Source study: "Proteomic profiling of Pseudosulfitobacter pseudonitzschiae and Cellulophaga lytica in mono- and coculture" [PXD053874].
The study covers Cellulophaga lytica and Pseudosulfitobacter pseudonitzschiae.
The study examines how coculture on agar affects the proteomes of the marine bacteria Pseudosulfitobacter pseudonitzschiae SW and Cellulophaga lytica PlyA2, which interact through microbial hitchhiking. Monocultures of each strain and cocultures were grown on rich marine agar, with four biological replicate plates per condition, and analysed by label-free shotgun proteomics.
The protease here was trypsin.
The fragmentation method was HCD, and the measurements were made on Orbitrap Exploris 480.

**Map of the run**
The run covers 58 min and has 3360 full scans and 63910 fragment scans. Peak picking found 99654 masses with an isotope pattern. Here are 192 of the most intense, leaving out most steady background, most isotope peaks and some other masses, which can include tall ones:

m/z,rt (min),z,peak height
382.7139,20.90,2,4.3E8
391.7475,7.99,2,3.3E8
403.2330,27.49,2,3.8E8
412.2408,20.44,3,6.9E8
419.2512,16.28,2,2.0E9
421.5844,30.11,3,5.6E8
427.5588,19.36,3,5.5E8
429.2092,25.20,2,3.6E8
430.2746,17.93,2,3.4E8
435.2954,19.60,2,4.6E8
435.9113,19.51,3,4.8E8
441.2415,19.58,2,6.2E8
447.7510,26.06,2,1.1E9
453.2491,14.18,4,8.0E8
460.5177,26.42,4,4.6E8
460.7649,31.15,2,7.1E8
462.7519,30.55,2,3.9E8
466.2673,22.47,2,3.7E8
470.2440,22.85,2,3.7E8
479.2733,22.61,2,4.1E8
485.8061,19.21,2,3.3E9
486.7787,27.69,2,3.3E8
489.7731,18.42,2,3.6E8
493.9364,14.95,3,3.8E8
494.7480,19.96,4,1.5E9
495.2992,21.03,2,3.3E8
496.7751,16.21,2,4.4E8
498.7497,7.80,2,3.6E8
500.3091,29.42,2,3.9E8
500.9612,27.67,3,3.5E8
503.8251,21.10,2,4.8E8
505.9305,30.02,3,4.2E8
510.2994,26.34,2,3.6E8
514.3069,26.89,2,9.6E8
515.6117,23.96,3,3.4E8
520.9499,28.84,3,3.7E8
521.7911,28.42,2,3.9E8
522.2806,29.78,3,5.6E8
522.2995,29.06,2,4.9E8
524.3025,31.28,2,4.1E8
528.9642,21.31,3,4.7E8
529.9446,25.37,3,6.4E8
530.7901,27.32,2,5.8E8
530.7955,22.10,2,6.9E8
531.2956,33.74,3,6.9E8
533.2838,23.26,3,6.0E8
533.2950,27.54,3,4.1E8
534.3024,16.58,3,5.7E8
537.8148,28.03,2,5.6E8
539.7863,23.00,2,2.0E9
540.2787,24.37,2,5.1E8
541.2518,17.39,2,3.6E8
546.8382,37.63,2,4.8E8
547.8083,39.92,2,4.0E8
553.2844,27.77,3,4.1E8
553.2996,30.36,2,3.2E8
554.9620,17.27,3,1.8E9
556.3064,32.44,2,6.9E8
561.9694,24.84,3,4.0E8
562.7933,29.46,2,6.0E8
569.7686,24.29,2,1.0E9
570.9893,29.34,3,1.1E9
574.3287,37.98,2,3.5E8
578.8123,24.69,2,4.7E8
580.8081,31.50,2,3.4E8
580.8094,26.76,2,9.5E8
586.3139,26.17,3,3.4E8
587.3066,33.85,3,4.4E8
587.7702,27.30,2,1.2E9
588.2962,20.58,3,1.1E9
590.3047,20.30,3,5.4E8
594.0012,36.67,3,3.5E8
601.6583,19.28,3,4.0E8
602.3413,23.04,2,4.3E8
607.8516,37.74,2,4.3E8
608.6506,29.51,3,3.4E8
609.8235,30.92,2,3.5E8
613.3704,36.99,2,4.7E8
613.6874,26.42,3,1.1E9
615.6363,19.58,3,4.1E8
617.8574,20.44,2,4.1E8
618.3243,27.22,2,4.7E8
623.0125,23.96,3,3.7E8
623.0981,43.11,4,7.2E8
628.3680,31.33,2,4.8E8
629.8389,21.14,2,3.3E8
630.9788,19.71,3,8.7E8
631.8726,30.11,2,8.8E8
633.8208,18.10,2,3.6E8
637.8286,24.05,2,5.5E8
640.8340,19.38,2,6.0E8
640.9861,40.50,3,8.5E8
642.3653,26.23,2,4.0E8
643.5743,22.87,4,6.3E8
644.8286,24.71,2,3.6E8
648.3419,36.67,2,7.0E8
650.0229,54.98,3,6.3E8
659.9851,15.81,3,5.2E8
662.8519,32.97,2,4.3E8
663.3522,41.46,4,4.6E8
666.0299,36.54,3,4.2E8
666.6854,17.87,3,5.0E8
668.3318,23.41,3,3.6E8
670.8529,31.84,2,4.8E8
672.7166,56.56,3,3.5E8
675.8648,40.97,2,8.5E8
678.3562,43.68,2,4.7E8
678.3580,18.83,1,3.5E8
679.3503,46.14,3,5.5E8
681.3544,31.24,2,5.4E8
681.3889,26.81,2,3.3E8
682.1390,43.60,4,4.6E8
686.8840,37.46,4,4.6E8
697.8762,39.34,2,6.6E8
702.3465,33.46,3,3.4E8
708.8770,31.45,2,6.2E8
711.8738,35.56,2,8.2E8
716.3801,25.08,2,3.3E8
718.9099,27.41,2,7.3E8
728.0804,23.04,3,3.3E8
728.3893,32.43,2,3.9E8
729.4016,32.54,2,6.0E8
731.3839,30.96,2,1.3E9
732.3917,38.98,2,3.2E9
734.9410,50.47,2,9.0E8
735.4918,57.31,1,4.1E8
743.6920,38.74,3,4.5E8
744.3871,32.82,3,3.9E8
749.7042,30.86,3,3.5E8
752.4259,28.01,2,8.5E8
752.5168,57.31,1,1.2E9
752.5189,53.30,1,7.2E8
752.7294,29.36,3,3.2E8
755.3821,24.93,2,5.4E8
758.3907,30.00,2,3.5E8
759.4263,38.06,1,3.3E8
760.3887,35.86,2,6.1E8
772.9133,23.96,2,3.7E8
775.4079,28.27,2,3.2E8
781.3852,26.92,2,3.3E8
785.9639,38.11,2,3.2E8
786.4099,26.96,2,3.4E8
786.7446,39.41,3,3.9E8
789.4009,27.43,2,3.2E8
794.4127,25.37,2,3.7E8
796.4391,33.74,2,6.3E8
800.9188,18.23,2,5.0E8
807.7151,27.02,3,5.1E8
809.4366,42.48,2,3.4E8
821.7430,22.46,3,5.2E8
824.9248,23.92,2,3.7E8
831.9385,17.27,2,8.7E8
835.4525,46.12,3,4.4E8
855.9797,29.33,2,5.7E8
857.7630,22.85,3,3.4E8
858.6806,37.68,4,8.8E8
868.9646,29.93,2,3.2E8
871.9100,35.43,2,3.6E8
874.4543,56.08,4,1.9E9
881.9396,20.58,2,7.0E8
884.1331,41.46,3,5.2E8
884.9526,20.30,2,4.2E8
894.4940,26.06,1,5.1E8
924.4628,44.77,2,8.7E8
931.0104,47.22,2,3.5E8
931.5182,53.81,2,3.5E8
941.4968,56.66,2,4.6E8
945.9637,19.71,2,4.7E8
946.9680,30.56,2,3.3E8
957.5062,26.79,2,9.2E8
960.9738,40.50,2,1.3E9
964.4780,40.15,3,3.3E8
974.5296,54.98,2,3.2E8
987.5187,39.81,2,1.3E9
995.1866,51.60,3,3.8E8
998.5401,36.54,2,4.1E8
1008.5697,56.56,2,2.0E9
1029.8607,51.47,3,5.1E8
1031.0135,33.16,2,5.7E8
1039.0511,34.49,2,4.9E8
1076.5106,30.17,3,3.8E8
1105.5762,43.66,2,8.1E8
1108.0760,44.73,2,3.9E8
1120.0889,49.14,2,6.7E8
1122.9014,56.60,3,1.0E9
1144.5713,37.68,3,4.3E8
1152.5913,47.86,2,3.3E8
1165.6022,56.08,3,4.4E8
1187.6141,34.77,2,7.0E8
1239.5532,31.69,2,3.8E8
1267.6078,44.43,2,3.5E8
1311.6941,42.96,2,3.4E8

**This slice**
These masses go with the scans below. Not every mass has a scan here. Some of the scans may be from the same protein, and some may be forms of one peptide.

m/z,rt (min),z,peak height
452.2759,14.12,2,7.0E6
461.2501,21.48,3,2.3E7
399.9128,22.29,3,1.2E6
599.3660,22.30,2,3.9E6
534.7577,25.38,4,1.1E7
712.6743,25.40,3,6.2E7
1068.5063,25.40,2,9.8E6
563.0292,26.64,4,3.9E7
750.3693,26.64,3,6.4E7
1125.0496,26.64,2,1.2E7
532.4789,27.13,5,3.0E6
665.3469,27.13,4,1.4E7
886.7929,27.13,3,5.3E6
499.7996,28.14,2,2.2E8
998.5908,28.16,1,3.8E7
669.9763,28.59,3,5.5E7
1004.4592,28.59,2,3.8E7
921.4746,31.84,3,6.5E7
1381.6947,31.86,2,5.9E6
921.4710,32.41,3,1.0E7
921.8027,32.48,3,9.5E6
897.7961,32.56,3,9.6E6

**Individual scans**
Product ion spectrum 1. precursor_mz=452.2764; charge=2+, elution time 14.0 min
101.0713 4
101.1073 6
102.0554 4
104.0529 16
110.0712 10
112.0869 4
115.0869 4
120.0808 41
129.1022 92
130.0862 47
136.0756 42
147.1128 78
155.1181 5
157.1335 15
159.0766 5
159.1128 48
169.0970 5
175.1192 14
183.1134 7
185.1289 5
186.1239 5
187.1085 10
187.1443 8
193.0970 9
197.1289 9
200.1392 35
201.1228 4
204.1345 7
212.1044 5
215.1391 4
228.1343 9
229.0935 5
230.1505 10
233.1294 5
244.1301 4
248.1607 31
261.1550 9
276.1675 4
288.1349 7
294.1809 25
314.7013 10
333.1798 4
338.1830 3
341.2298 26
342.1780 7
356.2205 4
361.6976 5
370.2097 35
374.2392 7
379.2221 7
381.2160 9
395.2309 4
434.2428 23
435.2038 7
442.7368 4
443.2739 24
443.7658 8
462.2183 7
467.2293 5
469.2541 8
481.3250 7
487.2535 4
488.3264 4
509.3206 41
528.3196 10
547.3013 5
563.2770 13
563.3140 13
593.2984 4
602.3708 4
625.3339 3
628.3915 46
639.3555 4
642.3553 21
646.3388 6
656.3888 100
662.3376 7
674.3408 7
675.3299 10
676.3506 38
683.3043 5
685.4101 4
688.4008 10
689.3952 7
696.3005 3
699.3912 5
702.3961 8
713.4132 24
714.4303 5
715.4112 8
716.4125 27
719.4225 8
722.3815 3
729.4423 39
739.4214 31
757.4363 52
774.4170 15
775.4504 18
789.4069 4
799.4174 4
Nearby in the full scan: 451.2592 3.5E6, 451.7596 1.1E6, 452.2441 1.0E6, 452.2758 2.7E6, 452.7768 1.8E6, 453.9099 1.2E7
Suggested sequence: ALRPAFTK
Estimated probability: 0.95
Could also be: none
Protein: acetyl-CoA C-acetyltransferase (Celly_2417, F0RHG8)
Fragment matches: immonium K 101.1073, immonium R-17 112.0869, immonium F 120.0808, y1-18 129.1022, y1-17 130.0862, y1 147.1128, a2 157.1335, b2 185.1289, y2-18 230.1505, y2 248.1607, b3 341.2298, b7^2 379.2221, y3 395.2309, prec-18^2 443.2739, prec-17^2 443.7658, a5 481.3250, b5 509.3206, y5 563.3140, a6 628.3915, b6 656.3888, y6-17 702.3961, y6 719.4225, a7 729.4423, b7-18 739.4214, b7 757.4363

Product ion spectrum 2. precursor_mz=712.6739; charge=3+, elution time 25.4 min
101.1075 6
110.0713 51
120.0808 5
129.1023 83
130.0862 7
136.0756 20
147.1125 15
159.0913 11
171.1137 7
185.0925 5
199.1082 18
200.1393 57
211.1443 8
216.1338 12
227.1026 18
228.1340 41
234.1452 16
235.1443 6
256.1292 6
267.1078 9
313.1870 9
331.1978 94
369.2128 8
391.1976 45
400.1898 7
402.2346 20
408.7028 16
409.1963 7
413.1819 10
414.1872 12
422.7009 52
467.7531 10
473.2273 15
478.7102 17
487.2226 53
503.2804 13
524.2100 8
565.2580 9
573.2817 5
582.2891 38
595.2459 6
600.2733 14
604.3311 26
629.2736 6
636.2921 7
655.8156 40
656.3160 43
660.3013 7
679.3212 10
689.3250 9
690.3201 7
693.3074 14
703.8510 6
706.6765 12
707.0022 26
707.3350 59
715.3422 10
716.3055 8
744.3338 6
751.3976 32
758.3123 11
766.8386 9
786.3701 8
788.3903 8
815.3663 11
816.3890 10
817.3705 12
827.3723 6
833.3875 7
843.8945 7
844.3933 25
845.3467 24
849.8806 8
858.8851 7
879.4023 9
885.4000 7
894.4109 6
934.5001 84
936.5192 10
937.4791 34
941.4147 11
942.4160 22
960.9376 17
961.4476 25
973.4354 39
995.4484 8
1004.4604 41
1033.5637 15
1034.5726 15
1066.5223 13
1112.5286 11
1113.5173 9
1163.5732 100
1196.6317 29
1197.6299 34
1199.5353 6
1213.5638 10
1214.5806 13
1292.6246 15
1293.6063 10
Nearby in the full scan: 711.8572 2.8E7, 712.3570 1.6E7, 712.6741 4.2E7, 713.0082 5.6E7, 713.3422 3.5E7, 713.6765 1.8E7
Suggested sequence: KSYADAAHEPEWFTTAPSK
Estimated probability: 0.99
Could also be: none
Protein: acetyl-CoA C-acetyltransferase (Celly_2417, F0RHG8)
Fragment matches: a1 101.1075, immonium H 110.0713, immonium F 120.0808, y1-18 129.1023, y1-17 130.0862, immonium Y 136.0756, y1 147.1125, immonium W 159.0913, int(PS) 185.0925, b2-17 199.1082, b2 216.1338, int(EP) 227.1026, y2 234.1452, int(APS) 256.1292, int(HE) 267.1078, y3-18 313.1870, y3 331.1978, y4 402.2346, int(PEW) 413.1819, b8-17^2 414.1872, b8^2 422.7009, b9-17^2 478.7102, b9^2 487.2226, y5 503.2804, b5 565.2580, y10-18^2 573.2817, y10^2 582.2891, b11^2 600.2733, y6 604.3311, b6 636.2921, b7-18 689.3250, b7-17 690.3201, b12^2 693.3074, prec-18^3 706.6765, prec-17^3 707.0022, b7 707.3350, y12^2 715.3422, y7 751.3976, b13^2 766.8386, y14^2 786.3701, b14^2 817.3705, b8-17 827.3723, y15^2 843.8945, b8 844.3933, b15-18^2 858.8851, y16^2 879.4023, b16-18^2 894.4109, y8 937.4791, y17^2 960.9376, y17^2 13C 961.4476, b9 973.4354, b18^2 995.4484, y18^2 1004.4604, y9 1066.5223, y10 1163.5732, b11 1199.5353, y11 1292.6246

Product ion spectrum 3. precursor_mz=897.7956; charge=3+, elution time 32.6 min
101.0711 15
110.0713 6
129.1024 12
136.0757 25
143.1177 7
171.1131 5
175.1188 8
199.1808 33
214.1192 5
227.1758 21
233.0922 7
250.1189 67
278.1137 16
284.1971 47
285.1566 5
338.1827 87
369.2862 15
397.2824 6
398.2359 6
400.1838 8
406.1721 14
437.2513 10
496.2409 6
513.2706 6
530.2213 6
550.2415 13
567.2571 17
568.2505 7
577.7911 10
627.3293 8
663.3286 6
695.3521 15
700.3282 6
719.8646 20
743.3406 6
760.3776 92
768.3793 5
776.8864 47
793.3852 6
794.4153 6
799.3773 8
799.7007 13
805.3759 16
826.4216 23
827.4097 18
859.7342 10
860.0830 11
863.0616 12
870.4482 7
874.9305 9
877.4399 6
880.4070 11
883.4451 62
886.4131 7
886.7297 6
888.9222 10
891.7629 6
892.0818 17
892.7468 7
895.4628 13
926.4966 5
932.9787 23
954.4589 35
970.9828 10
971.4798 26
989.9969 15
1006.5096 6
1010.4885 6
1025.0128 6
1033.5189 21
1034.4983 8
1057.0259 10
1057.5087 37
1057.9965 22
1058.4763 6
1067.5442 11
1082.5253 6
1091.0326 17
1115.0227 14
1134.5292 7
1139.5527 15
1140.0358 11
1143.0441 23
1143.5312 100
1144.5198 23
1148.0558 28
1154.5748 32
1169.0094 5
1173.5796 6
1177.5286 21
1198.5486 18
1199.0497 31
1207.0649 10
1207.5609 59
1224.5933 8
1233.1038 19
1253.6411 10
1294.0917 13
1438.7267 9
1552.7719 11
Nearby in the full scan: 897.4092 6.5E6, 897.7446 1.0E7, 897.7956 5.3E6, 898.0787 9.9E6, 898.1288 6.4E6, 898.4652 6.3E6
Suggested sequence: ILGLNDSNVNVNGGAVSLGHPLGCSGAR
Estimated probability: 0.90
Could also be: none
Protein: acetyl-CoA C-acetyltransferase (Celly_2417, F0RHG8)
Fragment matches: immonium H 110.0713, int(LG-28) 143.1177, int(LG) 171.1131, y1 175.1188, a2 199.1808, int(NV) 214.1192, b2 227.1758, b3 284.1971, int(GLN) 285.1566, a4 369.2862, b4 397.2824, int(GLND) 400.1838, y6 550.2415, y12^2 577.7911, y13^2 627.3293, y7 663.3286, y16^2 719.8646, y8 760.3776, y17-17^2 768.3793, y17^2 776.8864, y18^2 826.4216, y19-17^2 874.9305, y9-17 880.4070, y19^2 883.4451, b9 926.4966, y20^2 932.9787, y10 954.4589, y21^2 989.9969, b21-17^2 1006.5096, y22-17^2 1025.0128, y22^2 1033.5189, y11 1067.5442, y23-17^2 1082.5253, y23^2 1091.0326, y24^2 1148.0558, y12 1154.5748, y26-17^2 1224.5933, y26^2 1233.1038, b12 1253.6411, b15 1438.7267, y17 1552.7719

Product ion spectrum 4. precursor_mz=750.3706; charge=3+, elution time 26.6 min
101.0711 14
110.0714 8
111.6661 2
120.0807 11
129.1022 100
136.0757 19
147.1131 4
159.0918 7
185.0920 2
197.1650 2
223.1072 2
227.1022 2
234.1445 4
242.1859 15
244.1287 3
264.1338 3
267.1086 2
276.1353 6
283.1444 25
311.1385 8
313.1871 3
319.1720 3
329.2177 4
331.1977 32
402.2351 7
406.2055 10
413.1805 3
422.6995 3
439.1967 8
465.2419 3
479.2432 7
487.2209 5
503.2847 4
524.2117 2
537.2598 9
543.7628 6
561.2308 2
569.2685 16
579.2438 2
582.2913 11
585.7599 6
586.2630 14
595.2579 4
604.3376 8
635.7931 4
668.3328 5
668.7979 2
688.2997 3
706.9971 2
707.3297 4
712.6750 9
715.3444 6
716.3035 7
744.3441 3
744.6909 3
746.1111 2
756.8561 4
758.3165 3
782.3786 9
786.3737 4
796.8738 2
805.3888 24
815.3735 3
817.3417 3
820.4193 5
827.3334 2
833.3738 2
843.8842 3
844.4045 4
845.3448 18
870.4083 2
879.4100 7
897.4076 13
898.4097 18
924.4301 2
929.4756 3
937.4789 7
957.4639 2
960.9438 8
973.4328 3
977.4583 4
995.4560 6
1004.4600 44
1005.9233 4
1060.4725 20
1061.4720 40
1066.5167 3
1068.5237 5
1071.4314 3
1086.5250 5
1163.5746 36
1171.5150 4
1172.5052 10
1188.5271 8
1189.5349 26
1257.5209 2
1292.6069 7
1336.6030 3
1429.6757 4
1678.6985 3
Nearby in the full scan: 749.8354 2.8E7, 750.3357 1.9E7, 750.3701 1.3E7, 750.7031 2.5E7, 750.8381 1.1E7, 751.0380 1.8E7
Against scan 2, this peptide measures about 113.09 Da heavier. Shared peaks include scan 2's y10^2, y11, y12^2, y14^2, y15^2, y16^2, y17^2 and y18^2. Shifted by that mass, divided by the ion's charge: scan 2's b2 to 329.2177 (b3 here), b7 to 820.4193 (b8 here), b8^2 to 479.2432 (b9^2 here), b9 to 1086.5250 (b10 here), b9^2 to 543.7628 (b10^2 here).
Suggested sequence: IKSYADAAHEPEWFTTAPSK
Estimated probability: 0.99
Could also be: none
Protein: acetyl-CoA C-acetyltransferase (Celly_2417, F0RHG8)
Fragment matches: immonium H 110.0714, immonium F 120.0807, y1-18 129.1022, immonium Y 136.0757, y1 147.1131, immonium W 159.0918, y2 234.1445, b2 242.1859, y3-18 313.1871, b3 329.2177, y3 331.1977, y4 402.2351, int(PEW) 413.1805, b9^2 479.2432, y5 503.2847, b10^2 543.7628, y10^2 582.2913, y6 604.3376, y19^3 712.6750, y12^2 715.3444, prec-17^3 744.6909, y14^2 786.3737, b8 820.4193, y15^2 843.8842, y16-18^2 870.4083, y16^2 879.4100, b16^2 924.4301, y8 937.4789, y17^2 960.9438, y18-18^2 995.4560, y18^2 1004.4600, y9 1066.5167, b10 1086.5250, y10 1163.5746, y11 1292.6069, y12 1429.6757
Probably co-isolated: YFQYDNVYSGSR (2+), giving b2 311.1385, y3 319.1720, y4 406.2055, b3 439.1967, y5 569.2685, y6 668.3328, y7 782.3786, y8 897.4076, y9 1060.4725, y10 1188.5271

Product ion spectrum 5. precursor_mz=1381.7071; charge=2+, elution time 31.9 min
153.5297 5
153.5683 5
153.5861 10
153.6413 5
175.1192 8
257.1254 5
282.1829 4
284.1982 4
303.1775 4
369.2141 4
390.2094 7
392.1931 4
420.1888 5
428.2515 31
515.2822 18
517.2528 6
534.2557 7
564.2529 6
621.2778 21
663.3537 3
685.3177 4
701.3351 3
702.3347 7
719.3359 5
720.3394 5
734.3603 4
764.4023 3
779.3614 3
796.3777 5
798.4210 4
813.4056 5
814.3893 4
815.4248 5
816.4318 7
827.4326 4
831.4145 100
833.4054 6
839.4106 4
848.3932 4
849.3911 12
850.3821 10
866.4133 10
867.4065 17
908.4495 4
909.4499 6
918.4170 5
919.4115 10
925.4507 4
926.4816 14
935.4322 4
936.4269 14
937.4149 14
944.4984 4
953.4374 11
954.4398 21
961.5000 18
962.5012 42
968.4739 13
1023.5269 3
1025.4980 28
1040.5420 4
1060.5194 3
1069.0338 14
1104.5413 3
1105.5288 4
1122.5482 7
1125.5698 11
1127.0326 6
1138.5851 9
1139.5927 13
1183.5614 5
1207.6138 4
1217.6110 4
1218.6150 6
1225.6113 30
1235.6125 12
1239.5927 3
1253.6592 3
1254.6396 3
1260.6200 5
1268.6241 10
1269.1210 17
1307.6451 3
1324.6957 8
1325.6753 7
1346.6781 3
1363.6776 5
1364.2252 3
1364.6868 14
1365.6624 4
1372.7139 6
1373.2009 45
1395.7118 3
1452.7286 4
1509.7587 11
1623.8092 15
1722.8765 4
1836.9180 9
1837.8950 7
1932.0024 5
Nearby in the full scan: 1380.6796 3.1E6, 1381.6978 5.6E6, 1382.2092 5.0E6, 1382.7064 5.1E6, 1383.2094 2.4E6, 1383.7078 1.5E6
Against scan 3, the neutral mass is about 71.03 Da heavier. The peaks in common include that scan's b3, b9, b12 and y1. Moved by the same mass: scan 3's y6 to 621.2778, y7 to 734.3603, y8 to 831.4145, y10 to 1025.4980, y11 to 1138.5851.
Suggested sequence: ILGLNDSNVNVNGGAVSLGHPLGC[+71.0371]SGAR
Estimated probability: 0.90
Could also be: none
Protein: acetyl-CoA C-acetyltransferase (Celly_2417, F0RHG8)
Fragment matches: y1 175.1192, b3 284.1982, y3 303.1775, y4 390.2094, y5 564.2529, y6 621.2778, y7 734.3603, y8-18 813.4056, y8-17 814.3893, b8 827.4326, y8 831.4145, b9 926.4816, y9 968.4739, b10-17 1023.5269, y10 1025.4980, b10 1040.5420, y22-17^2 1060.5194, y22^2 1069.0338, y11 1138.5851, b11 1139.5927, y24^2 1183.5614, y12-18 1207.6138, y12 1225.6113, b12 1253.6592, y26^2 1268.6241, y26^2 13C 1269.1210, y13-17 1307.6451, y13 1324.6957, prec-18^2 1372.7139, prec-17^2 1373.2009, y14 1395.7118, y15 1452.7286, y16 1509.7587, y17 1623.8092, y18 1722.8765, y19 1836.9180, b20 1932.0024

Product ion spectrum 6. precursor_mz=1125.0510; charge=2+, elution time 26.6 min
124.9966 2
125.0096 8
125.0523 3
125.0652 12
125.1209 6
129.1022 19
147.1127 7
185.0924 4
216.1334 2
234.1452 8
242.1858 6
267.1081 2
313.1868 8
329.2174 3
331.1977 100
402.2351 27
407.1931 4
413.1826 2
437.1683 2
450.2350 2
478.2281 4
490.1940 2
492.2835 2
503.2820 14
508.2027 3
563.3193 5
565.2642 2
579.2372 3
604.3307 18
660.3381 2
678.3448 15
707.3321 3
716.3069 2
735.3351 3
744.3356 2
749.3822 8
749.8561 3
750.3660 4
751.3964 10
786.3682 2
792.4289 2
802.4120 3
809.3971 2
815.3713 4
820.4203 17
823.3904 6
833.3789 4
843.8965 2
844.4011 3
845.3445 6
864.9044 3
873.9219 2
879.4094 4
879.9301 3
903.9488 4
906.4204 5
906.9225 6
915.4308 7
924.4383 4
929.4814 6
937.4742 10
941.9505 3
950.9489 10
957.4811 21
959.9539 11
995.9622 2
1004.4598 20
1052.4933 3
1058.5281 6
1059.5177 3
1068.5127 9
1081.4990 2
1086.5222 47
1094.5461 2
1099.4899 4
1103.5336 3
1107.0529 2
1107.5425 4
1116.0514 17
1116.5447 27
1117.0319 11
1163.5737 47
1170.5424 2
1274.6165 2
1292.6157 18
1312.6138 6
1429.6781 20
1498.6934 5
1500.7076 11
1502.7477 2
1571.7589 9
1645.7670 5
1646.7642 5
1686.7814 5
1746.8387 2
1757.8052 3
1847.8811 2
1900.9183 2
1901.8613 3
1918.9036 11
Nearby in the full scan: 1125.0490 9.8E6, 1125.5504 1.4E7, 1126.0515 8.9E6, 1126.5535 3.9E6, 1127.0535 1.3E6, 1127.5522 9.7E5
Same neutral mass as scan 4, in a different charge state and at about the same time. Recurring here: that scan's y8, y10, y11, y12, y14^2, y15^2, y16^2 and y18^2.
Suggested sequence: IKSYADAAHEPEWFTTAPSK
Estimated probability: 0.99
Could also be: none
Protein: acetyl-CoA C-acetyltransferase (Celly_2417, F0RHG8)
Fragment matches: y1-18 129.1022, y1 147.1127, int(PS) 185.0924, y2-18 216.1334, y2 234.1452, b2 242.1858, int(HE) 267.1081, y3-18 313.1868, b3 329.2174, y3 331.1977, y4 402.2351, int(PEW) 413.1826, int(SYAD) 437.1683, int(KSYA) 450.2350, b4 492.2835, y5 503.2820, b5 563.3193, y6 604.3307, b6-18 660.3381, b6 678.3448, b7 749.3822, b13^2 749.8561, y7 751.3964, y14^2 786.3682, a8 792.4289, b8-18 802.4120, b8 820.4203, b14^2 823.3904, y15^2 843.8965, y15^2 13C 844.4011, b15-18^2 864.9044, b15^2 873.9219, y16^2 879.4094, b16-18^2 915.4308, b16^2 924.4383, a9 929.4814, y8 937.4742, b17-18^2 950.9489, b9 957.4811, b17^2 959.9539, y18^2 1004.4598, a10 1058.5281, y19-18^2 1059.5177, y19^2 1068.5127, b10 1086.5222, prec-18^2 1116.0514, prec-17^2 1116.5447, y10 1163.5737, y11-18 1274.6165, y11 1292.6157, b12 1312.6138, y12 1429.6781, b13 1498.6934, y13 1500.7076, y14 1571.7589, b14 1645.7670, b14 13C 1646.7642, y15 1686.7814, b15 1746.8387, y16 1757.8052, b16 1847.8811, b17-17 1901.8613, b17 1918.9036

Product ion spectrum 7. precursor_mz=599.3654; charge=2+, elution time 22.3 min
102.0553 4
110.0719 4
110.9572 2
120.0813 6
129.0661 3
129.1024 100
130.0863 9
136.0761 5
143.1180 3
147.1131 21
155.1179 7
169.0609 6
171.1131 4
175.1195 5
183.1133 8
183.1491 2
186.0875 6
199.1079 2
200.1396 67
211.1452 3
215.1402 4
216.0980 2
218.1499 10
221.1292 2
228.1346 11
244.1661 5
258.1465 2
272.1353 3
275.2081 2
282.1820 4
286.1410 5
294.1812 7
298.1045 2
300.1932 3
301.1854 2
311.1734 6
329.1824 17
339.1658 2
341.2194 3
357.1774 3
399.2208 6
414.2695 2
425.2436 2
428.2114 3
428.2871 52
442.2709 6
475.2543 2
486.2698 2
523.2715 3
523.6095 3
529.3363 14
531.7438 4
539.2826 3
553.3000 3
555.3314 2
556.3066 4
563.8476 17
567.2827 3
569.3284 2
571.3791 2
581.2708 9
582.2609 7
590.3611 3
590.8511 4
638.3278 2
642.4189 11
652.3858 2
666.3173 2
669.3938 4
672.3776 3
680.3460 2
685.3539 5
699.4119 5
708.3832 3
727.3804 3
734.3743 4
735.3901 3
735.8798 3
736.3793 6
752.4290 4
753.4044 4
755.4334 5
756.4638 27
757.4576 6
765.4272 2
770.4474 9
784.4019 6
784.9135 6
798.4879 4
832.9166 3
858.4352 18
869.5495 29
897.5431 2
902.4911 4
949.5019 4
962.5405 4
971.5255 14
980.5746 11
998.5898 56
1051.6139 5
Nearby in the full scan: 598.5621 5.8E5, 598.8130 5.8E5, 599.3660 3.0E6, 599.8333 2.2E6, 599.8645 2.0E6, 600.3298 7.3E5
Suggested sequence: AKELNLTPLAK
Estimated probability: 0.99
Could also be: none
Protein: acetyl-CoA C-acetyltransferase (Celly_2417, F0RHG8)
Fragment matches: immonium E 102.0553, y1-18 129.1024, y1-17 130.0863, y1 147.1131, int(TP-28) 171.1131, b2-17 183.1133, int(PL-28) 183.1491, int(TP) 199.1079, b2 200.1396, int(PL) 211.1452, int(LT) 215.1402, y2 218.1499, int(LN) 228.1346, int(KE) 258.1465, int(PLA) 282.1820, a3 301.1854, b3-18 311.1734, b3 329.1824, int(ELN-18) 339.1658, int(LNL) 341.2194, int(ELN) 357.1774, a4 414.2695, b4-17 425.2436, y4 428.2871, b4 442.2709, y5 529.3363, b5-17 539.2826, y10-17^2 555.3314, b5 556.3066, y10^2 563.8476, prec-18^2 590.3611, prec-17^2 590.8511, y6 642.4189, b6 669.3938, b7-18 752.4290, y7 756.4638, b7 770.4474, y8 869.5495, b9 980.5746, y9 998.5898, b10 1051.6139

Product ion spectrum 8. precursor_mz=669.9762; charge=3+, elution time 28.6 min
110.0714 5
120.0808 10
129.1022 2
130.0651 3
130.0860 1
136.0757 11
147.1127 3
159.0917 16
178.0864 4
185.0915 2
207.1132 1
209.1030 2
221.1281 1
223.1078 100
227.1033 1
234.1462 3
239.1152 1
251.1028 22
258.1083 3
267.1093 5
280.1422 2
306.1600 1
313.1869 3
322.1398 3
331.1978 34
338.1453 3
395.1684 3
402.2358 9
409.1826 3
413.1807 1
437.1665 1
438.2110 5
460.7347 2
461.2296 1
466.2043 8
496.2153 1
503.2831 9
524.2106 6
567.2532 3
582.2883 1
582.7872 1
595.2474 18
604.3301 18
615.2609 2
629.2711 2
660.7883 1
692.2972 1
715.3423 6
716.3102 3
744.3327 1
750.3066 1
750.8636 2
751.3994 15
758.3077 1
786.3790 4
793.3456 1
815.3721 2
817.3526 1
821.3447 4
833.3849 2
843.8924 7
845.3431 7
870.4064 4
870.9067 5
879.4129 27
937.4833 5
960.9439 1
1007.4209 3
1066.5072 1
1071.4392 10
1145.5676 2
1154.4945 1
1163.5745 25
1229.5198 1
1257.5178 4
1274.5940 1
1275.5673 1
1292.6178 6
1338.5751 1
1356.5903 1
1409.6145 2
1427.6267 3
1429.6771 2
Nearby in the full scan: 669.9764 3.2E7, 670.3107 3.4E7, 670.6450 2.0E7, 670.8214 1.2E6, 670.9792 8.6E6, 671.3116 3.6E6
Against scan 2, this peptide measures about 128.09 Da lighter. Recurring here: that scan's y10, y10^2, y11, y12^2, y14^2, y15^2, y16^2 and y17^2. Shifted by that mass: that scan's b5 to 437.1665 (b4 here), b9 to 845.3431 (b8 here), b11 to 1071.4392 (b10 here).
Suggested sequence: SYADAAHEPEWFTTAPSK
Estimated probability: 0.99
Could also be: none
Protein: acetyl-CoA C-acetyltransferase (Celly_2417, F0RHG8)
Fragment matches: immonium H 110.0714, immonium F 120.0808, y1-18 129.1022, y1-17 130.0860, immonium Y 136.0757, y1 147.1127, immonium W 159.0917, int(PS) 185.0915, int(AH) 209.1030, a2 223.1078, int(EP) 227.1033, y2 234.1462, int(HE-28) 239.1152, b2 251.1028, int(ADA) 258.1083, int(HE) 267.1093, int(AAH) 280.1422, y3-18 313.1869, b3 322.1398, y3 331.1978, int(AHE) 338.1453, int(DAAH) 395.1684, y4 402.2358, int(AAHE) 409.1826, int(PEW) 413.1807, b4 437.1665, y8-17^2 460.7347, y5 503.2831, y10^2 582.2883, y10^2 13C 582.7872, y6 604.3301, y12^2 715.3423, y13^2 750.8636, y7 751.3994, y14^2 786.3790, a8 817.3526, y15^2 843.8924, b8 845.3431, y16-18^2 870.4064, y16-18^2 13C 870.9067, y16^2 879.4129, y8 937.4833, y17^2 960.9439, b10 1071.4392, y10-18 1145.5676, y10 1163.5745, a11 1229.5198, b11 1257.5178, y11 1292.6178, y12 1429.6771

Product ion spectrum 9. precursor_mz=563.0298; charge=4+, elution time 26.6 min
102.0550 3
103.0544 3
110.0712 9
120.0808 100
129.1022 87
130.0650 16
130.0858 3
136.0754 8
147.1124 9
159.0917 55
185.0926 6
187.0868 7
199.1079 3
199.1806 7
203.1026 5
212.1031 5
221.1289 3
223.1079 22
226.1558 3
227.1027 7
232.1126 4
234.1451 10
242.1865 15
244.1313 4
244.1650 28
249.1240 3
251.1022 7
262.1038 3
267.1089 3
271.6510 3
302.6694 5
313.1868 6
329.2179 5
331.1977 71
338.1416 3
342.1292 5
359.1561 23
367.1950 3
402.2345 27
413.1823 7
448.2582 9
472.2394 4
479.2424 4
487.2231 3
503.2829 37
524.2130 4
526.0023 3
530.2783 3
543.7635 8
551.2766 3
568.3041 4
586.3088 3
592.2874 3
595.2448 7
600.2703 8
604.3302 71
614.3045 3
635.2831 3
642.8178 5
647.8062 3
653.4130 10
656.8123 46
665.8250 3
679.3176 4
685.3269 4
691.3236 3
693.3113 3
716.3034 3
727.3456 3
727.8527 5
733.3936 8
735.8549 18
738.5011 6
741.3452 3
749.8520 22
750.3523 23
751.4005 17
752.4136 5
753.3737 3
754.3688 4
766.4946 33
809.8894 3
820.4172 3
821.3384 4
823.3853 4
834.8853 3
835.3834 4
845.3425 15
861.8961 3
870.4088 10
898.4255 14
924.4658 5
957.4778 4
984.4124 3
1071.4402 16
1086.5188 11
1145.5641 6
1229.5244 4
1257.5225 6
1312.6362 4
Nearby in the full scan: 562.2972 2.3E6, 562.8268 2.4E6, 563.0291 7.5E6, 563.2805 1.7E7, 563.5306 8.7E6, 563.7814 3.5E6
The same neutral mass as scan 4, in a different charge state and at about the same time. The peaks in common include scan 4's b10, b10^2, y1, y2, y3, y4, y5 and y6.
Suggested sequence: IKSYADAAHEPEWFTTAPSK
Estimated probability: 0.99
Could also be: none
Protein: acetyl-CoA C-acetyltransferase (Celly_2417, F0RHG8)
Fragment matches: immonium E 102.0550, immonium H 110.0712, immonium F 120.0808, y1-18 129.1022, y1-17 130.0858, immonium Y 136.0754, y1 147.1124, immonium W 159.0917, int(PS) 185.0926, int(EP-28) 199.1079, int(TT) 203.1026, int(FT-28) 221.1289, int(SY-28) 223.1079, int(EP) 227.1027, y2 234.1451, b2 242.1865, int(FT) 249.1240, int(SY) 251.1022, int(HE) 267.1089, y6^2 302.6694, y3-18 313.1868, b3 329.2179, y3 331.1977, y7-18^2 367.1950, y4 402.2345, int(PEW) 413.1823, b9^2 479.2424, y5 503.2829, b10^2 543.7635, b11^2 592.2874, y6 604.3302, b12-18^2 647.8062, b12^2 656.8123, y7-18 733.3936, b13-17^2 741.3452, b13^2 749.8520, b13^2 13C 750.3523, y7 751.4005, b8 820.4172, b14^2 823.3853, y15-18^2 834.8853, y15-17^2 835.3834, y16-18^2 870.4088, b9 957.4778, b10 1086.5188, y10-18 1145.5641

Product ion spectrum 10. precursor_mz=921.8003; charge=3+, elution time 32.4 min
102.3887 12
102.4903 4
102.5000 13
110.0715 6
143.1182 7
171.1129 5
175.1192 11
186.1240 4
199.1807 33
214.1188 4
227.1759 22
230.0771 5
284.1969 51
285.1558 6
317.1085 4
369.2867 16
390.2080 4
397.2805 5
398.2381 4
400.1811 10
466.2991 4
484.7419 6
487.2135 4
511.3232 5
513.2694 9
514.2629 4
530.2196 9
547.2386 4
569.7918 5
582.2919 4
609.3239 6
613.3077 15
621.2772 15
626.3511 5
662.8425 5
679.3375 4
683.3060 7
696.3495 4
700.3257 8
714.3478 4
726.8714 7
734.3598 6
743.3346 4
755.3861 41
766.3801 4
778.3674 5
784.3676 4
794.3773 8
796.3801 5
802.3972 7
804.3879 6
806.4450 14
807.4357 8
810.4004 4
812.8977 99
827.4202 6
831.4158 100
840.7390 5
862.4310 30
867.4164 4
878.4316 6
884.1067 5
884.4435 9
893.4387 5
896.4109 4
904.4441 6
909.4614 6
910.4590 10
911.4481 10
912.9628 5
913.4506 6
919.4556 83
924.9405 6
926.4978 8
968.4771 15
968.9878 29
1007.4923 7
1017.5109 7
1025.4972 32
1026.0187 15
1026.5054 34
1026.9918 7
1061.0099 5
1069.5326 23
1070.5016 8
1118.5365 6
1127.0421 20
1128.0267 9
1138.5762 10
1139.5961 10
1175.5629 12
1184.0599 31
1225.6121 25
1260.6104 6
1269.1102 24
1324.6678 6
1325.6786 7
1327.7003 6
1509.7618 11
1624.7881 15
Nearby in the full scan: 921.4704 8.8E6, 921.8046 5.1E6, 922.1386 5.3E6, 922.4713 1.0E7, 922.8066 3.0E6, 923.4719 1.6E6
Relative to scan 5, this peptide measures about 0.98 Da heavier. The peaks in common include that scan's y7, y8, y9, y10, y11, y12, y13 and y16. Moved by the same mass, divided by the ion's charge: scan 5's y17 to 1624.7881, y22^2 to 1069.5326, y24^2 to 1184.0599, y26^2 to 1269.1102.
Suggested sequence: ILGLNDSNVNVN[+0.9840]GGAVSLGHPLGC[+71.0371]SGAR
Estimated probability: 0.90
Could also be: none
Protein: acetyl-CoA C-acetyltransferase (Celly_2417, F0RHG8)
Fragment matches: immonium H 110.0715, int(LG-28) 143.1182, int(LG) 171.1129, y1 175.1192, int(NV-28) 186.1240, a2 199.1807, int(NV) 214.1188, b2 227.1759, int(ND) 230.0771, b3 284.1969, int(GLN) 285.1558, int(NDS) 317.1085, a4 369.2867, y4 390.2080, b4 397.2805, int(LGLN) 398.2381, int(GLND) 400.1811, y9^2 484.7419, b5 511.3232, y5-17 547.2386, y11^2 569.7918, b6-17 609.3239, y12^2 613.3077, y6 621.2772, b6 626.3511, y13^2 662.8425, b7-17 696.3495, y15^2 726.8714, y7 734.3598, y16^2 755.3861, y17-17^2 804.3879, b8-17 810.4004, y17^2 812.8977, b8 827.4202, y8 831.4158, y18^2 862.4310, y27^3 884.1067, y27^3 13C 884.4435, b9-17 909.4614, y19-18^2 910.4590, y19^2 919.4556, b9 926.4978, y9 968.4771, y20^2 968.9878, y10-18 1007.4923, y21-17^2 1017.5109, y10 1025.4972, y21^2 1026.0187, y10 13C 1026.5054, y22-17^2 1061.0099, y22^2 1069.5326, y23-17^2 1118.5365, y23^2 1127.0421, y11 1138.5762, b11 1139.5961, y24-17^2 1175.5629, y24^2 1184.0599, y12 1225.6121, y26-17^2 1260.6104, y26^2 1269.1102, y13 1324.6678, y13 13C 1325.6786, y16 1509.7618, y17 1624.7881

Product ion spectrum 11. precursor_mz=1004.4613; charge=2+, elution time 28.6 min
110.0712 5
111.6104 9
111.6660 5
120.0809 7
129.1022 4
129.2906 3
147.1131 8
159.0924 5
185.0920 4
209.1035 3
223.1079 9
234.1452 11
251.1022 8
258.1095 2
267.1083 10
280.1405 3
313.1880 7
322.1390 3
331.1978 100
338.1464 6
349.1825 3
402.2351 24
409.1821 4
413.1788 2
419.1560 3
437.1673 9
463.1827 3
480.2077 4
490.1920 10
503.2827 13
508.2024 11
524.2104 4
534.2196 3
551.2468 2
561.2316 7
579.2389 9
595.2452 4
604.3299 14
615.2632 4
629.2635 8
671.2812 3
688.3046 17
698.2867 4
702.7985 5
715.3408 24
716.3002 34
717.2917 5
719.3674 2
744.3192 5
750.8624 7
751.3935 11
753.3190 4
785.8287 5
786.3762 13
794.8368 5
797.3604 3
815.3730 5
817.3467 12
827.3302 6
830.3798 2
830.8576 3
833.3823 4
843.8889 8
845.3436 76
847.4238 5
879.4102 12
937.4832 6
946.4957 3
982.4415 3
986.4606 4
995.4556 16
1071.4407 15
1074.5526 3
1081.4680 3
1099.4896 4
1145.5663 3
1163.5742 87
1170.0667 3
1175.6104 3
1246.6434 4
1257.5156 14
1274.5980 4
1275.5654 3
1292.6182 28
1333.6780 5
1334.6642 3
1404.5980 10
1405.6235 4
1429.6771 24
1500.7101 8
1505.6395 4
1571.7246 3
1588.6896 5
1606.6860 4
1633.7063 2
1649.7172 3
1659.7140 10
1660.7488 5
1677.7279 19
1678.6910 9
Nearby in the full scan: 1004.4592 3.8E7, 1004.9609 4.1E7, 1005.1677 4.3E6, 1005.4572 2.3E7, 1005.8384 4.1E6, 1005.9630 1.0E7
The same neutral mass as scan 8, at another charge and at about the same time. Shared peaks include scan 8's y10, y11, y12, y12^2, y13^2, y14^2, y15^2 and y16^2.
Suggested sequence: SYADAAHEPEWFTTAPSK
Estimated probability: 0.99
Could also be: none
Protein: acetyl-CoA C-acetyltransferase (Celly_2417, F0RHG8)
Fragment matches: immonium H 110.0712, immonium F 120.0809, y1-18 129.1022, y1 147.1131, immonium W 159.0924, int(PS) 185.0920, int(AH) 209.1035, a2 223.1079, y2 234.1452, b2 251.1022, int(ADA) 258.1095, int(HE) 267.1083, int(AAH) 280.1405, y3-18 313.1880, b3 322.1390, y3 331.1978, int(AHE) 338.1464, y4 402.2351, int(AAHE) 409.1821, int(PEW) 413.1788, b4-18 419.1560, b4 437.1673, a5 480.2077, b5-18 490.1920, y5 503.2827, b5 508.2024, a6 551.2468, b6-18 561.2316, b6 579.2389, y6 604.3299, b11^2 629.2635, a7 688.3046, b7-18 698.2867, b12^2 702.7985, y12^2 715.3408, b7 716.3002, b13-18^2 744.3192, y13^2 750.8624, y7 751.3935, b13^2 753.3190, y14^2 786.3762, b14-18^2 794.8368, a8 817.3467, b8-18 827.3302, y15^2 843.8889, b8 845.3436, y16^2 879.4102, y8 937.4832, prec-18^2 995.4556, b10 1071.4407, y10-18 1145.5663, y10 1163.5742, b11 1257.5156, y11-18 1274.5980, y11 1292.6182, b12 1404.5980, y12 1429.6771, y13 1500.7101, b13 1505.6395, b14-18 1588.6896, b14 1606.6860, a15 1649.7172, b15-18 1659.7140, b15 1677.7279

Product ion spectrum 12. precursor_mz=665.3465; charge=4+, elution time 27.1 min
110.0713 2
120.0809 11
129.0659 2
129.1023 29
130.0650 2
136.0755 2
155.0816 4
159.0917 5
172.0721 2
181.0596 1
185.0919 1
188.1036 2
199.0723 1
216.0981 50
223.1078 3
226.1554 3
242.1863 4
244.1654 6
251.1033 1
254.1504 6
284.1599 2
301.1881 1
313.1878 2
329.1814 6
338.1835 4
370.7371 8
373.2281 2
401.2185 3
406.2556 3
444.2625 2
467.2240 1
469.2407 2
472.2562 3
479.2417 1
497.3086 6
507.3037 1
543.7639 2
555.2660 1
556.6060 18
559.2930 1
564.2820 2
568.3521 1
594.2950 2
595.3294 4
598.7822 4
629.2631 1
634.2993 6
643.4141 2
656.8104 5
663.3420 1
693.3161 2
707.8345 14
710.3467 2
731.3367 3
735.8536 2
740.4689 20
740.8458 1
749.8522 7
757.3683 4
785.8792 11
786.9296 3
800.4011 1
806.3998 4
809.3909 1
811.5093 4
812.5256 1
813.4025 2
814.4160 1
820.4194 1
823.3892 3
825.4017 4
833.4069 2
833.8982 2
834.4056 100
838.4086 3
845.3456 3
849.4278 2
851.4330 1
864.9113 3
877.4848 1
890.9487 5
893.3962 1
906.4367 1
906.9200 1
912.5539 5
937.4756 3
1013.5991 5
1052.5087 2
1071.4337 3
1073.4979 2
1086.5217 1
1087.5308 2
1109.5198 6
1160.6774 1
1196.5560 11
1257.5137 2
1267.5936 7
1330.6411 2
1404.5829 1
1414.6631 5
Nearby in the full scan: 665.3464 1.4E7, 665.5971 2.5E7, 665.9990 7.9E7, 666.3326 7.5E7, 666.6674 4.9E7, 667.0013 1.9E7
Against scan 9, the neutral mass is about 409.27 Da heavier. The peaks in common include scan 9's b2, b8, b9^2, b10, b10^2, b12^2, b13^2 and b14^2. Moved by the same mass: scan 9's y2 to 643.4141 (y6 here), y3 to 740.4689 (y7 here), y4 to 811.5093 (y8 here), y5 to 912.5539 (y9 here), y6 to 1013.5991 (y10 here).
Suggested sequence: IKSYADAAHEPEWFTTAPSKALPK
Estimated probability: 0.99
Could also be: none
Protein: acetyl-CoA C-acetyltransferase (Celly_2417, F0RHG8)
Fragment matches: immonium H 110.0713, immonium F 120.0809, y1-18 129.1023, immonium Y 136.0755, immonium W 159.0917, y2-18 226.1554, b2 242.1863, y2 244.1654, int(PSK) 313.1878, y7^2 370.7371, y8^2 406.2556, b9^2 479.2417, int(PSKAL) 497.3086, y10^2 507.3037, b10^2 543.7639, y6 643.4141, b12^2 656.8104, y7 740.4689, b13-18^2 740.8458, b13^2 749.8522, y14^2 786.9296, y22^3 806.3998, y8 811.5093, b8 820.4194, b14^2 823.3892, b15-18^2 864.9113, y9 912.5539, y10 1013.5991, b10 1086.5217, b10 13C 1087.5308, y11 1160.6774
Probably co-isolated: TNIPGVFASGDVQDKEYR (3+), giving b2 216.0981, b3 329.1814, y2 338.1835, y3 467.2240, y5 710.3467, y6 838.4086, y7 937.4756, y9 1109.5198, y10 1196.5560, y11 1267.5936, y12 1414.6631

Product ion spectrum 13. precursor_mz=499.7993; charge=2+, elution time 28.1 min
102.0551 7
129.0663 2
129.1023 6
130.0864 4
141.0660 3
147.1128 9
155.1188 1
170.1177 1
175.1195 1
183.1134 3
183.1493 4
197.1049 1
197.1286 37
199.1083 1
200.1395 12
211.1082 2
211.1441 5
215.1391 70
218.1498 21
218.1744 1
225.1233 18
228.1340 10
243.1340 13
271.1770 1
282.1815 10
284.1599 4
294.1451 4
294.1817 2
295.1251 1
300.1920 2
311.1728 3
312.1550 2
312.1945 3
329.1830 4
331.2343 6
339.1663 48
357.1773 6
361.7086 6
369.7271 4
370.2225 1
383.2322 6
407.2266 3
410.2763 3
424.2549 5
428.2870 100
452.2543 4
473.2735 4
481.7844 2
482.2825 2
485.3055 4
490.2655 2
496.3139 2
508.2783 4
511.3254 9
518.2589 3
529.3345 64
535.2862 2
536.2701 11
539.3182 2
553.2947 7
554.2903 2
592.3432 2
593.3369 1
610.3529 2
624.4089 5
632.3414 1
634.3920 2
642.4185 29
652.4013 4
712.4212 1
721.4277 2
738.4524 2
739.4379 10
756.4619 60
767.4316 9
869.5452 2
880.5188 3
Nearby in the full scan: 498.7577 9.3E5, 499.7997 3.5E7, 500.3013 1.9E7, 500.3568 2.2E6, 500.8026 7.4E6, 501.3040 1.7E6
Relative to scan 7, the neutral mass is about 199.13 Da lighter. Shared peaks include that scan's y1, y2, y4, y5, y6, y7 and y8. Moved by the same mass: that scan's b4 to 243.1340 (b2 here), b5 to 357.1773 (b3 here).
Suggested sequence: ELNLTPLAK
Estimated probability: 0.99
Could also be: none
Protein: acetyl-CoA C-acetyltransferase (Celly_2417, F0RHG8)
Fragment matches: a1 102.0551, y1-18 129.1023, y1-17 130.0864, y1 147.1128, int(PL-28) 183.1493, int(TP) 199.1083, y2-18 200.1395, int(PL) 211.1441, a2 215.1391, y2 218.1498, b2-18 225.1233, int(LN) 228.1340, b2 243.1340, int(PLA) 282.1815, int(LTP-18) 294.1817, int(LTP) 312.1945, a3 329.1830, y3 331.2343, b3-18 339.1663, b3 357.1773, y7-18^2 369.7271, y7-17^2 370.2225, int(TPLA) 383.2322, y4-18 410.2763, y4 428.2870, b4-18 452.2543, y5-18 511.3254, y5 529.3345, b5-18 553.2947, y6-18 624.4089, y6 642.4185, y7-18 738.4524, y7-17 739.4379, y7 756.4619, y8 869.5452

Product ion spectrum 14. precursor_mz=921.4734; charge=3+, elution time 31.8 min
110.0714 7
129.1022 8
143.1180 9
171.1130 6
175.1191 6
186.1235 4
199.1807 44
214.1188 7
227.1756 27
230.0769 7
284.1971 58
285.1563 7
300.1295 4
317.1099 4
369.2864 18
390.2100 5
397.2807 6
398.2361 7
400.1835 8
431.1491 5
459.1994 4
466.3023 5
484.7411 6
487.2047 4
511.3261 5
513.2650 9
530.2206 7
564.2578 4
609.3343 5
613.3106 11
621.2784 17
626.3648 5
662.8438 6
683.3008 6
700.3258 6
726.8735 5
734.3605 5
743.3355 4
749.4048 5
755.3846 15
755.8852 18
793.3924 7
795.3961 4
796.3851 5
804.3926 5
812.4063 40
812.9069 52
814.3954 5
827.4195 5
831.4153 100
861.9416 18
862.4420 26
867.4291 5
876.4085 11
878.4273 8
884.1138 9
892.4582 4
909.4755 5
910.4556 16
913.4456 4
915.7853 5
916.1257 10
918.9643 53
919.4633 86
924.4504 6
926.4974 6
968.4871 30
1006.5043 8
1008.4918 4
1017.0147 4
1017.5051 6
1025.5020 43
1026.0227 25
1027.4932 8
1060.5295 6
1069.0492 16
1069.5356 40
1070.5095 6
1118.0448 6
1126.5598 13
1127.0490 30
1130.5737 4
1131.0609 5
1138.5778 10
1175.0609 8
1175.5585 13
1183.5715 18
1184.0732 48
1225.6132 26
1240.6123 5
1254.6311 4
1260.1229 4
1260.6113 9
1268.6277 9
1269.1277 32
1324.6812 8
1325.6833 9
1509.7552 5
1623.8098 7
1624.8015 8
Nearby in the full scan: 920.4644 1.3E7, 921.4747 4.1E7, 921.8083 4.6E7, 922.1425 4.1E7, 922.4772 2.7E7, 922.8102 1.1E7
The same neutral mass as scan 5, in a different charge state and at about the same time. Recurring here: scan 5's y10, y11, y12, y13, y16, y17, y24^2 and y26^2.
Suggested sequence: ILGLNDSNVNVNGGAVSLGHPLGC[+71.0371]SGAR
Estimated probability: 0.90
Could also be: none
Protein: acetyl-CoA C-acetyltransferase (Celly_2417, F0RHG8)
Fragment matches: immonium H 110.0714, int(LG-28) 143.1180, int(LG) 171.1130, y1 175.1191, int(NV-28) 186.1235, a2 199.1807, int(NV) 214.1188, b2 227.1756, int(ND) 230.0769, b3 284.1971, int(GLN) 285.1563, int(NGGA) 300.1295, int(NDS) 317.1099, a4 369.2864, y4 390.2100, b4 397.2807, int(GLND) 400.1835, y9^2 484.7411, b5 511.3261, y5 564.2578, y12^2 613.3106, y6 621.2784, y13^2 662.8438, y15^2 726.8735, y7 734.3605, y16^2 755.3846, y16^2 13C 755.8852, y17^2 812.4063, y17^2 13C 812.9069, y8-17 814.3954, b8 827.4195, y8 831.4153, y18^2 861.9416, y18^2 13C 862.4420, b9-17 909.4755, y19-17^2 910.4556, y19^2 918.9643, y19^2 13C 919.4633, b9 926.4974, y21-17^2 1017.0147, y10 1025.5020, y22-17^2 1060.5295, y23-17^2 1118.0448, y11 1138.5778, y24-17^2 1175.0609, y24-17^2 13C 1175.5585, y24^2 1183.5715, y24^2 13C 1184.0732, y12 1225.6132, y26^2 1268.6277, y13 1324.6812, y13 13C 1325.6833, y16 1509.7552, y17 1623.8098, y17 13C 1624.8015

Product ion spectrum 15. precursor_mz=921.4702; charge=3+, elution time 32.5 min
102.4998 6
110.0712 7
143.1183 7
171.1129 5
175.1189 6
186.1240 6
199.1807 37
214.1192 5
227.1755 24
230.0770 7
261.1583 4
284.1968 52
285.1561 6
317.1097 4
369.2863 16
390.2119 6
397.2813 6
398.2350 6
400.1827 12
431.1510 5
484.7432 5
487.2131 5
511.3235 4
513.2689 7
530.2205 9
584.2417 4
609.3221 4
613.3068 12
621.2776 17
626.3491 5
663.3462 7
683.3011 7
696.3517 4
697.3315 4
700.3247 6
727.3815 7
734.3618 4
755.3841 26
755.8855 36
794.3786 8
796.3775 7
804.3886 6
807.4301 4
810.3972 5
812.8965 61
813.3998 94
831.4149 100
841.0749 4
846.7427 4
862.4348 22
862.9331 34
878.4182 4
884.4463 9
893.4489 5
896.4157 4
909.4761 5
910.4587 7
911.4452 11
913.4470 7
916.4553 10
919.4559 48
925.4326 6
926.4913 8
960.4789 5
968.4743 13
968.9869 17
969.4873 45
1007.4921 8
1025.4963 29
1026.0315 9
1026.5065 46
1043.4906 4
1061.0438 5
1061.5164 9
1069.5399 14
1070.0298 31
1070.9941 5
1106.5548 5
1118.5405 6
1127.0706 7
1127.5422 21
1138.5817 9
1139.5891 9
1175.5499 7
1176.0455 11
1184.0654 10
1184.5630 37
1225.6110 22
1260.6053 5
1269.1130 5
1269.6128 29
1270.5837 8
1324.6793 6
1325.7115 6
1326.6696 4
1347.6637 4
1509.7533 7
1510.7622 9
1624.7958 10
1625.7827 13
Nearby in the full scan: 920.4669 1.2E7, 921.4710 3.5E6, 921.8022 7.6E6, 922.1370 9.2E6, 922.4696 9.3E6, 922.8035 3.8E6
Same precursor as scan 14. Shared peaks include scan 14's y9^2, y10, y11, y12, y12^2, y13, y16 and y16^2.
Suggested sequence: ILGLNDSNVNVNGGAVSLGHPLGC[+71.0371]SGAR
Estimated probability: 0.90
Could also be: none
Protein: acetyl-CoA C-acetyltransferase (Celly_2417, F0RHG8)
Fragment matches: immonium H 110.0712, y1 175.1189, a2 199.1807, b2 227.1755, b3 284.1968, int(GLN) 285.1561, int(NDS) 317.1097, a4 369.2863, y4 390.2119, b4 397.2813, int(GLND) 400.1827, int(NDSN) 431.1510, y9^2 484.7432, b5 511.3235, b6-17 609.3221, y12^2 613.3068, y6 621.2776, b6 626.3491, b7-17 696.3517, y7 734.3618, y16^2 755.3841, y16^2 13C 755.8855, b8-17 810.3972, y8-18 813.3998, y8 831.4149, b9-17 909.4761, b9 926.4913, y9 968.4743, y10-18 1007.4921, y10 1025.4963, y11 1138.5817, y11 13C 1139.5891, y12 1225.6110, y13 1324.6793, y16 1509.7533, y16 13C 1510.7622

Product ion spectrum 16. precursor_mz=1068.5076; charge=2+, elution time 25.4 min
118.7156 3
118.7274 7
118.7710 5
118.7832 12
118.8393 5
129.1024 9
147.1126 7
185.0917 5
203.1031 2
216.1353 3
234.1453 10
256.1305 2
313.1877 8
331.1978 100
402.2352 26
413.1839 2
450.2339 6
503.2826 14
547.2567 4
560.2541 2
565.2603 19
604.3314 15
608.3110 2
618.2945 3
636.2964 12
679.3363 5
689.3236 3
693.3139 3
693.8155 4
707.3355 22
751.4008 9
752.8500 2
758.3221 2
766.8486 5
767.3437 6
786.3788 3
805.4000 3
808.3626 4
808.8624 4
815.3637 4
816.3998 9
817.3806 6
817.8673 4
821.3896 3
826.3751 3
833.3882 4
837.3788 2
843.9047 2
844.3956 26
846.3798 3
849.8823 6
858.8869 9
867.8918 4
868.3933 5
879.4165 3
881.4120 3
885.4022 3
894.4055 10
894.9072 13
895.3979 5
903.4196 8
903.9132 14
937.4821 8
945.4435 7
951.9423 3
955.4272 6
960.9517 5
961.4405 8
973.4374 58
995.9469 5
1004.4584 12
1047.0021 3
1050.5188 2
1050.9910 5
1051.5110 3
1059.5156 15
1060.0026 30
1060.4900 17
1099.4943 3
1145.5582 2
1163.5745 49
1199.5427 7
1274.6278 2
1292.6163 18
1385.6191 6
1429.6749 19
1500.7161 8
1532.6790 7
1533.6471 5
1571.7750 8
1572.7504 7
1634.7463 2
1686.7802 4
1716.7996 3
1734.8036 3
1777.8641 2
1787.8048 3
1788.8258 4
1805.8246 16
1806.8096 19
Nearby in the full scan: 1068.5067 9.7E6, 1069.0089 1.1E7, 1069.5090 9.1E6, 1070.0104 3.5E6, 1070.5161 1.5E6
Same neutral mass as scan 2, in a different charge state and at about the same time. The peaks in common include scan 2's y8, y10, y11, y14^2, y15^2, y16^2, y17^2 and y18^2.
Suggested sequence: KSYADAAHEPEWFTTAPSK
Estimated probability: 0.99
Could also be: none
Protein: acetyl-CoA C-acetyltransferase (Celly_2417, F0RHG8)
Fragment matches: y1-18 129.1024, y1 147.1126, int(PS) 185.0917, int(TT) 203.1031, b2 216.1353, y2 234.1453, int(APS) 256.1305, y3-18 313.1877, y3 331.1978, y4 402.2352, int(PEW) 413.1839, b4 450.2339, y5 503.2826, b5-18 547.2567, int(PEWF) 560.2541, b5 565.2603, y6 604.3314, b6-18 618.2945, b6 636.2964, b7-18 689.3236, b12^2 693.3139, b12^2 13C 693.8155, b7 707.3355, y7 751.4008, b13-17^2 758.3221, b13^2 766.8486, b13^2 13C 767.3437, y14^2 786.3788, b14-18^2 808.3626, b14-17^2 808.8624, a8 816.3998, b14^2 817.3806, b8-18 826.3751, y15^2 843.9047, b8 844.3956, b15-18^2 858.8869, b15^2 867.8918, b15^2 13C 868.3933, y16^2 879.4165, b16-18^2 894.4055, b16-17^2 894.9072, b16^2 903.4196, b16^2 13C 903.9132, y8 937.4821, a9 945.4435, b17^2 951.9423, b9-18 955.4272, y17^2 960.9517, b9 973.4374, y18-17^2 995.9469, y18^2 1004.4584, prec-18^2 1059.5156, prec-17^2 1060.0026, y10-18 1145.5582, y10 1163.5745, b11 1199.5427, y11-18 1274.6278, y11 1292.6163, b12 1385.6191, y12 1429.6749, y13 1500.7161, b13 1532.6790, y14 1571.7750, y15 1686.7802, b15 1734.8036, b16-18 1787.8048, b16 1805.8246

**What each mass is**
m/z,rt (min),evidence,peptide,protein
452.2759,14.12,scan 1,ALRPAFTK,acetyl-CoA C-acetyltransferase (F0RHG8)
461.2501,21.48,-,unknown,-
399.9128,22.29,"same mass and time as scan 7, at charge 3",AKELNLTPLAK,acetyl-CoA C-acetyltransferase (F0RHG8)
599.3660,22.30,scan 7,AKELNLTPLAK,acetyl-CoA C-acetyltransferase (F0RHG8)
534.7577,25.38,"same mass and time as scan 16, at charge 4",KSYADAAHEPEWFTTAPSK,acetyl-CoA C-acetyltransferase (F0RHG8)
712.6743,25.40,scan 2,KSYADAAHEPEWFTTAPSK,acetyl-CoA C-acetyltransferase (F0RHG8)
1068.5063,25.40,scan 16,KSYADAAHEPEWFTTAPSK,acetyl-CoA C-acetyltransferase (F0RHG8)
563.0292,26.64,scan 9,IKSYADAAHEPEWFTTAPSK,acetyl-CoA C-acetyltransferase (F0RHG8)
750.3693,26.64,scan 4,IKSYADAAHEPEWFTTAPSK,acetyl-CoA C-acetyltransferase (F0RHG8)
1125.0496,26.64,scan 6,IKSYADAAHEPEWFTTAPSK,acetyl-CoA C-acetyltransferase (F0RHG8)
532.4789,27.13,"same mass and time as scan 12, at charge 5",IKSYADAAHEPEWFTTAPSKALPK,acetyl-CoA C-acetyltransferase (F0RHG8)
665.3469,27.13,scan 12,IKSYADAAHEPEWFTTAPSKALPK,acetyl-CoA C-acetyltransferase (F0RHG8)
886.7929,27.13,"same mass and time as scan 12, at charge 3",IKSYADAAHEPEWFTTAPSKALPK,acetyl-CoA C-acetyltransferase (F0RHG8)
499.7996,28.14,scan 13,ELNLTPLAK,acetyl-CoA C-acetyltransferase (F0RHG8)
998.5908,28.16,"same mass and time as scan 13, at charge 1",ELNLTPLAK,acetyl-CoA C-acetyltransferase (F0RHG8)
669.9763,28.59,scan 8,SYADAAHEPEWFTTAPSK,acetyl-CoA C-acetyltransferase (F0RHG8)
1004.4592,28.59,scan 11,SYADAAHEPEWFTTAPSK,acetyl-CoA C-acetyltransferase (F0RHG8)
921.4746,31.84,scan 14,ILGLNDSNVNVNGGAVSLGHPLGC[+71.0371]SGAR,acetyl-CoA C-acetyltransferase (F0RHG8)
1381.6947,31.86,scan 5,ILGLNDSNVNVNGGAVSLGHPLGC[+71.0371]SGAR,acetyl-CoA C-acetyltransferase (F0RHG8)
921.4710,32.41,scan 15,ILGLNDSNVNVNGGAVSLGHPLGC[+71.0371]SGAR,acetyl-CoA C-acetyltransferase (F0RHG8)
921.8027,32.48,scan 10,ILGLNDSNVNVN[+0.9840]GGAVSLGHPLGC[+71.0371]SGAR,acetyl-CoA C-acetyltransferase (F0RHG8)
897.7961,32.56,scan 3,ILGLNDSNVNVNGGAVSLGHPLGCSGAR,acetyl-CoA C-acetyltransferase (F0RHG8)

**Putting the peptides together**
- Scans 1, 2, 3, 4, 5, 6, 7, 8, 9, 10, 11, 12, 13, 14, 15 and 16: 8 peptides of acetyl-CoA C-acetyltransferase (Celly_2417, F0RHG8). These scans cover residues 229-236, 263-297 and 328-355 of its 391 residues.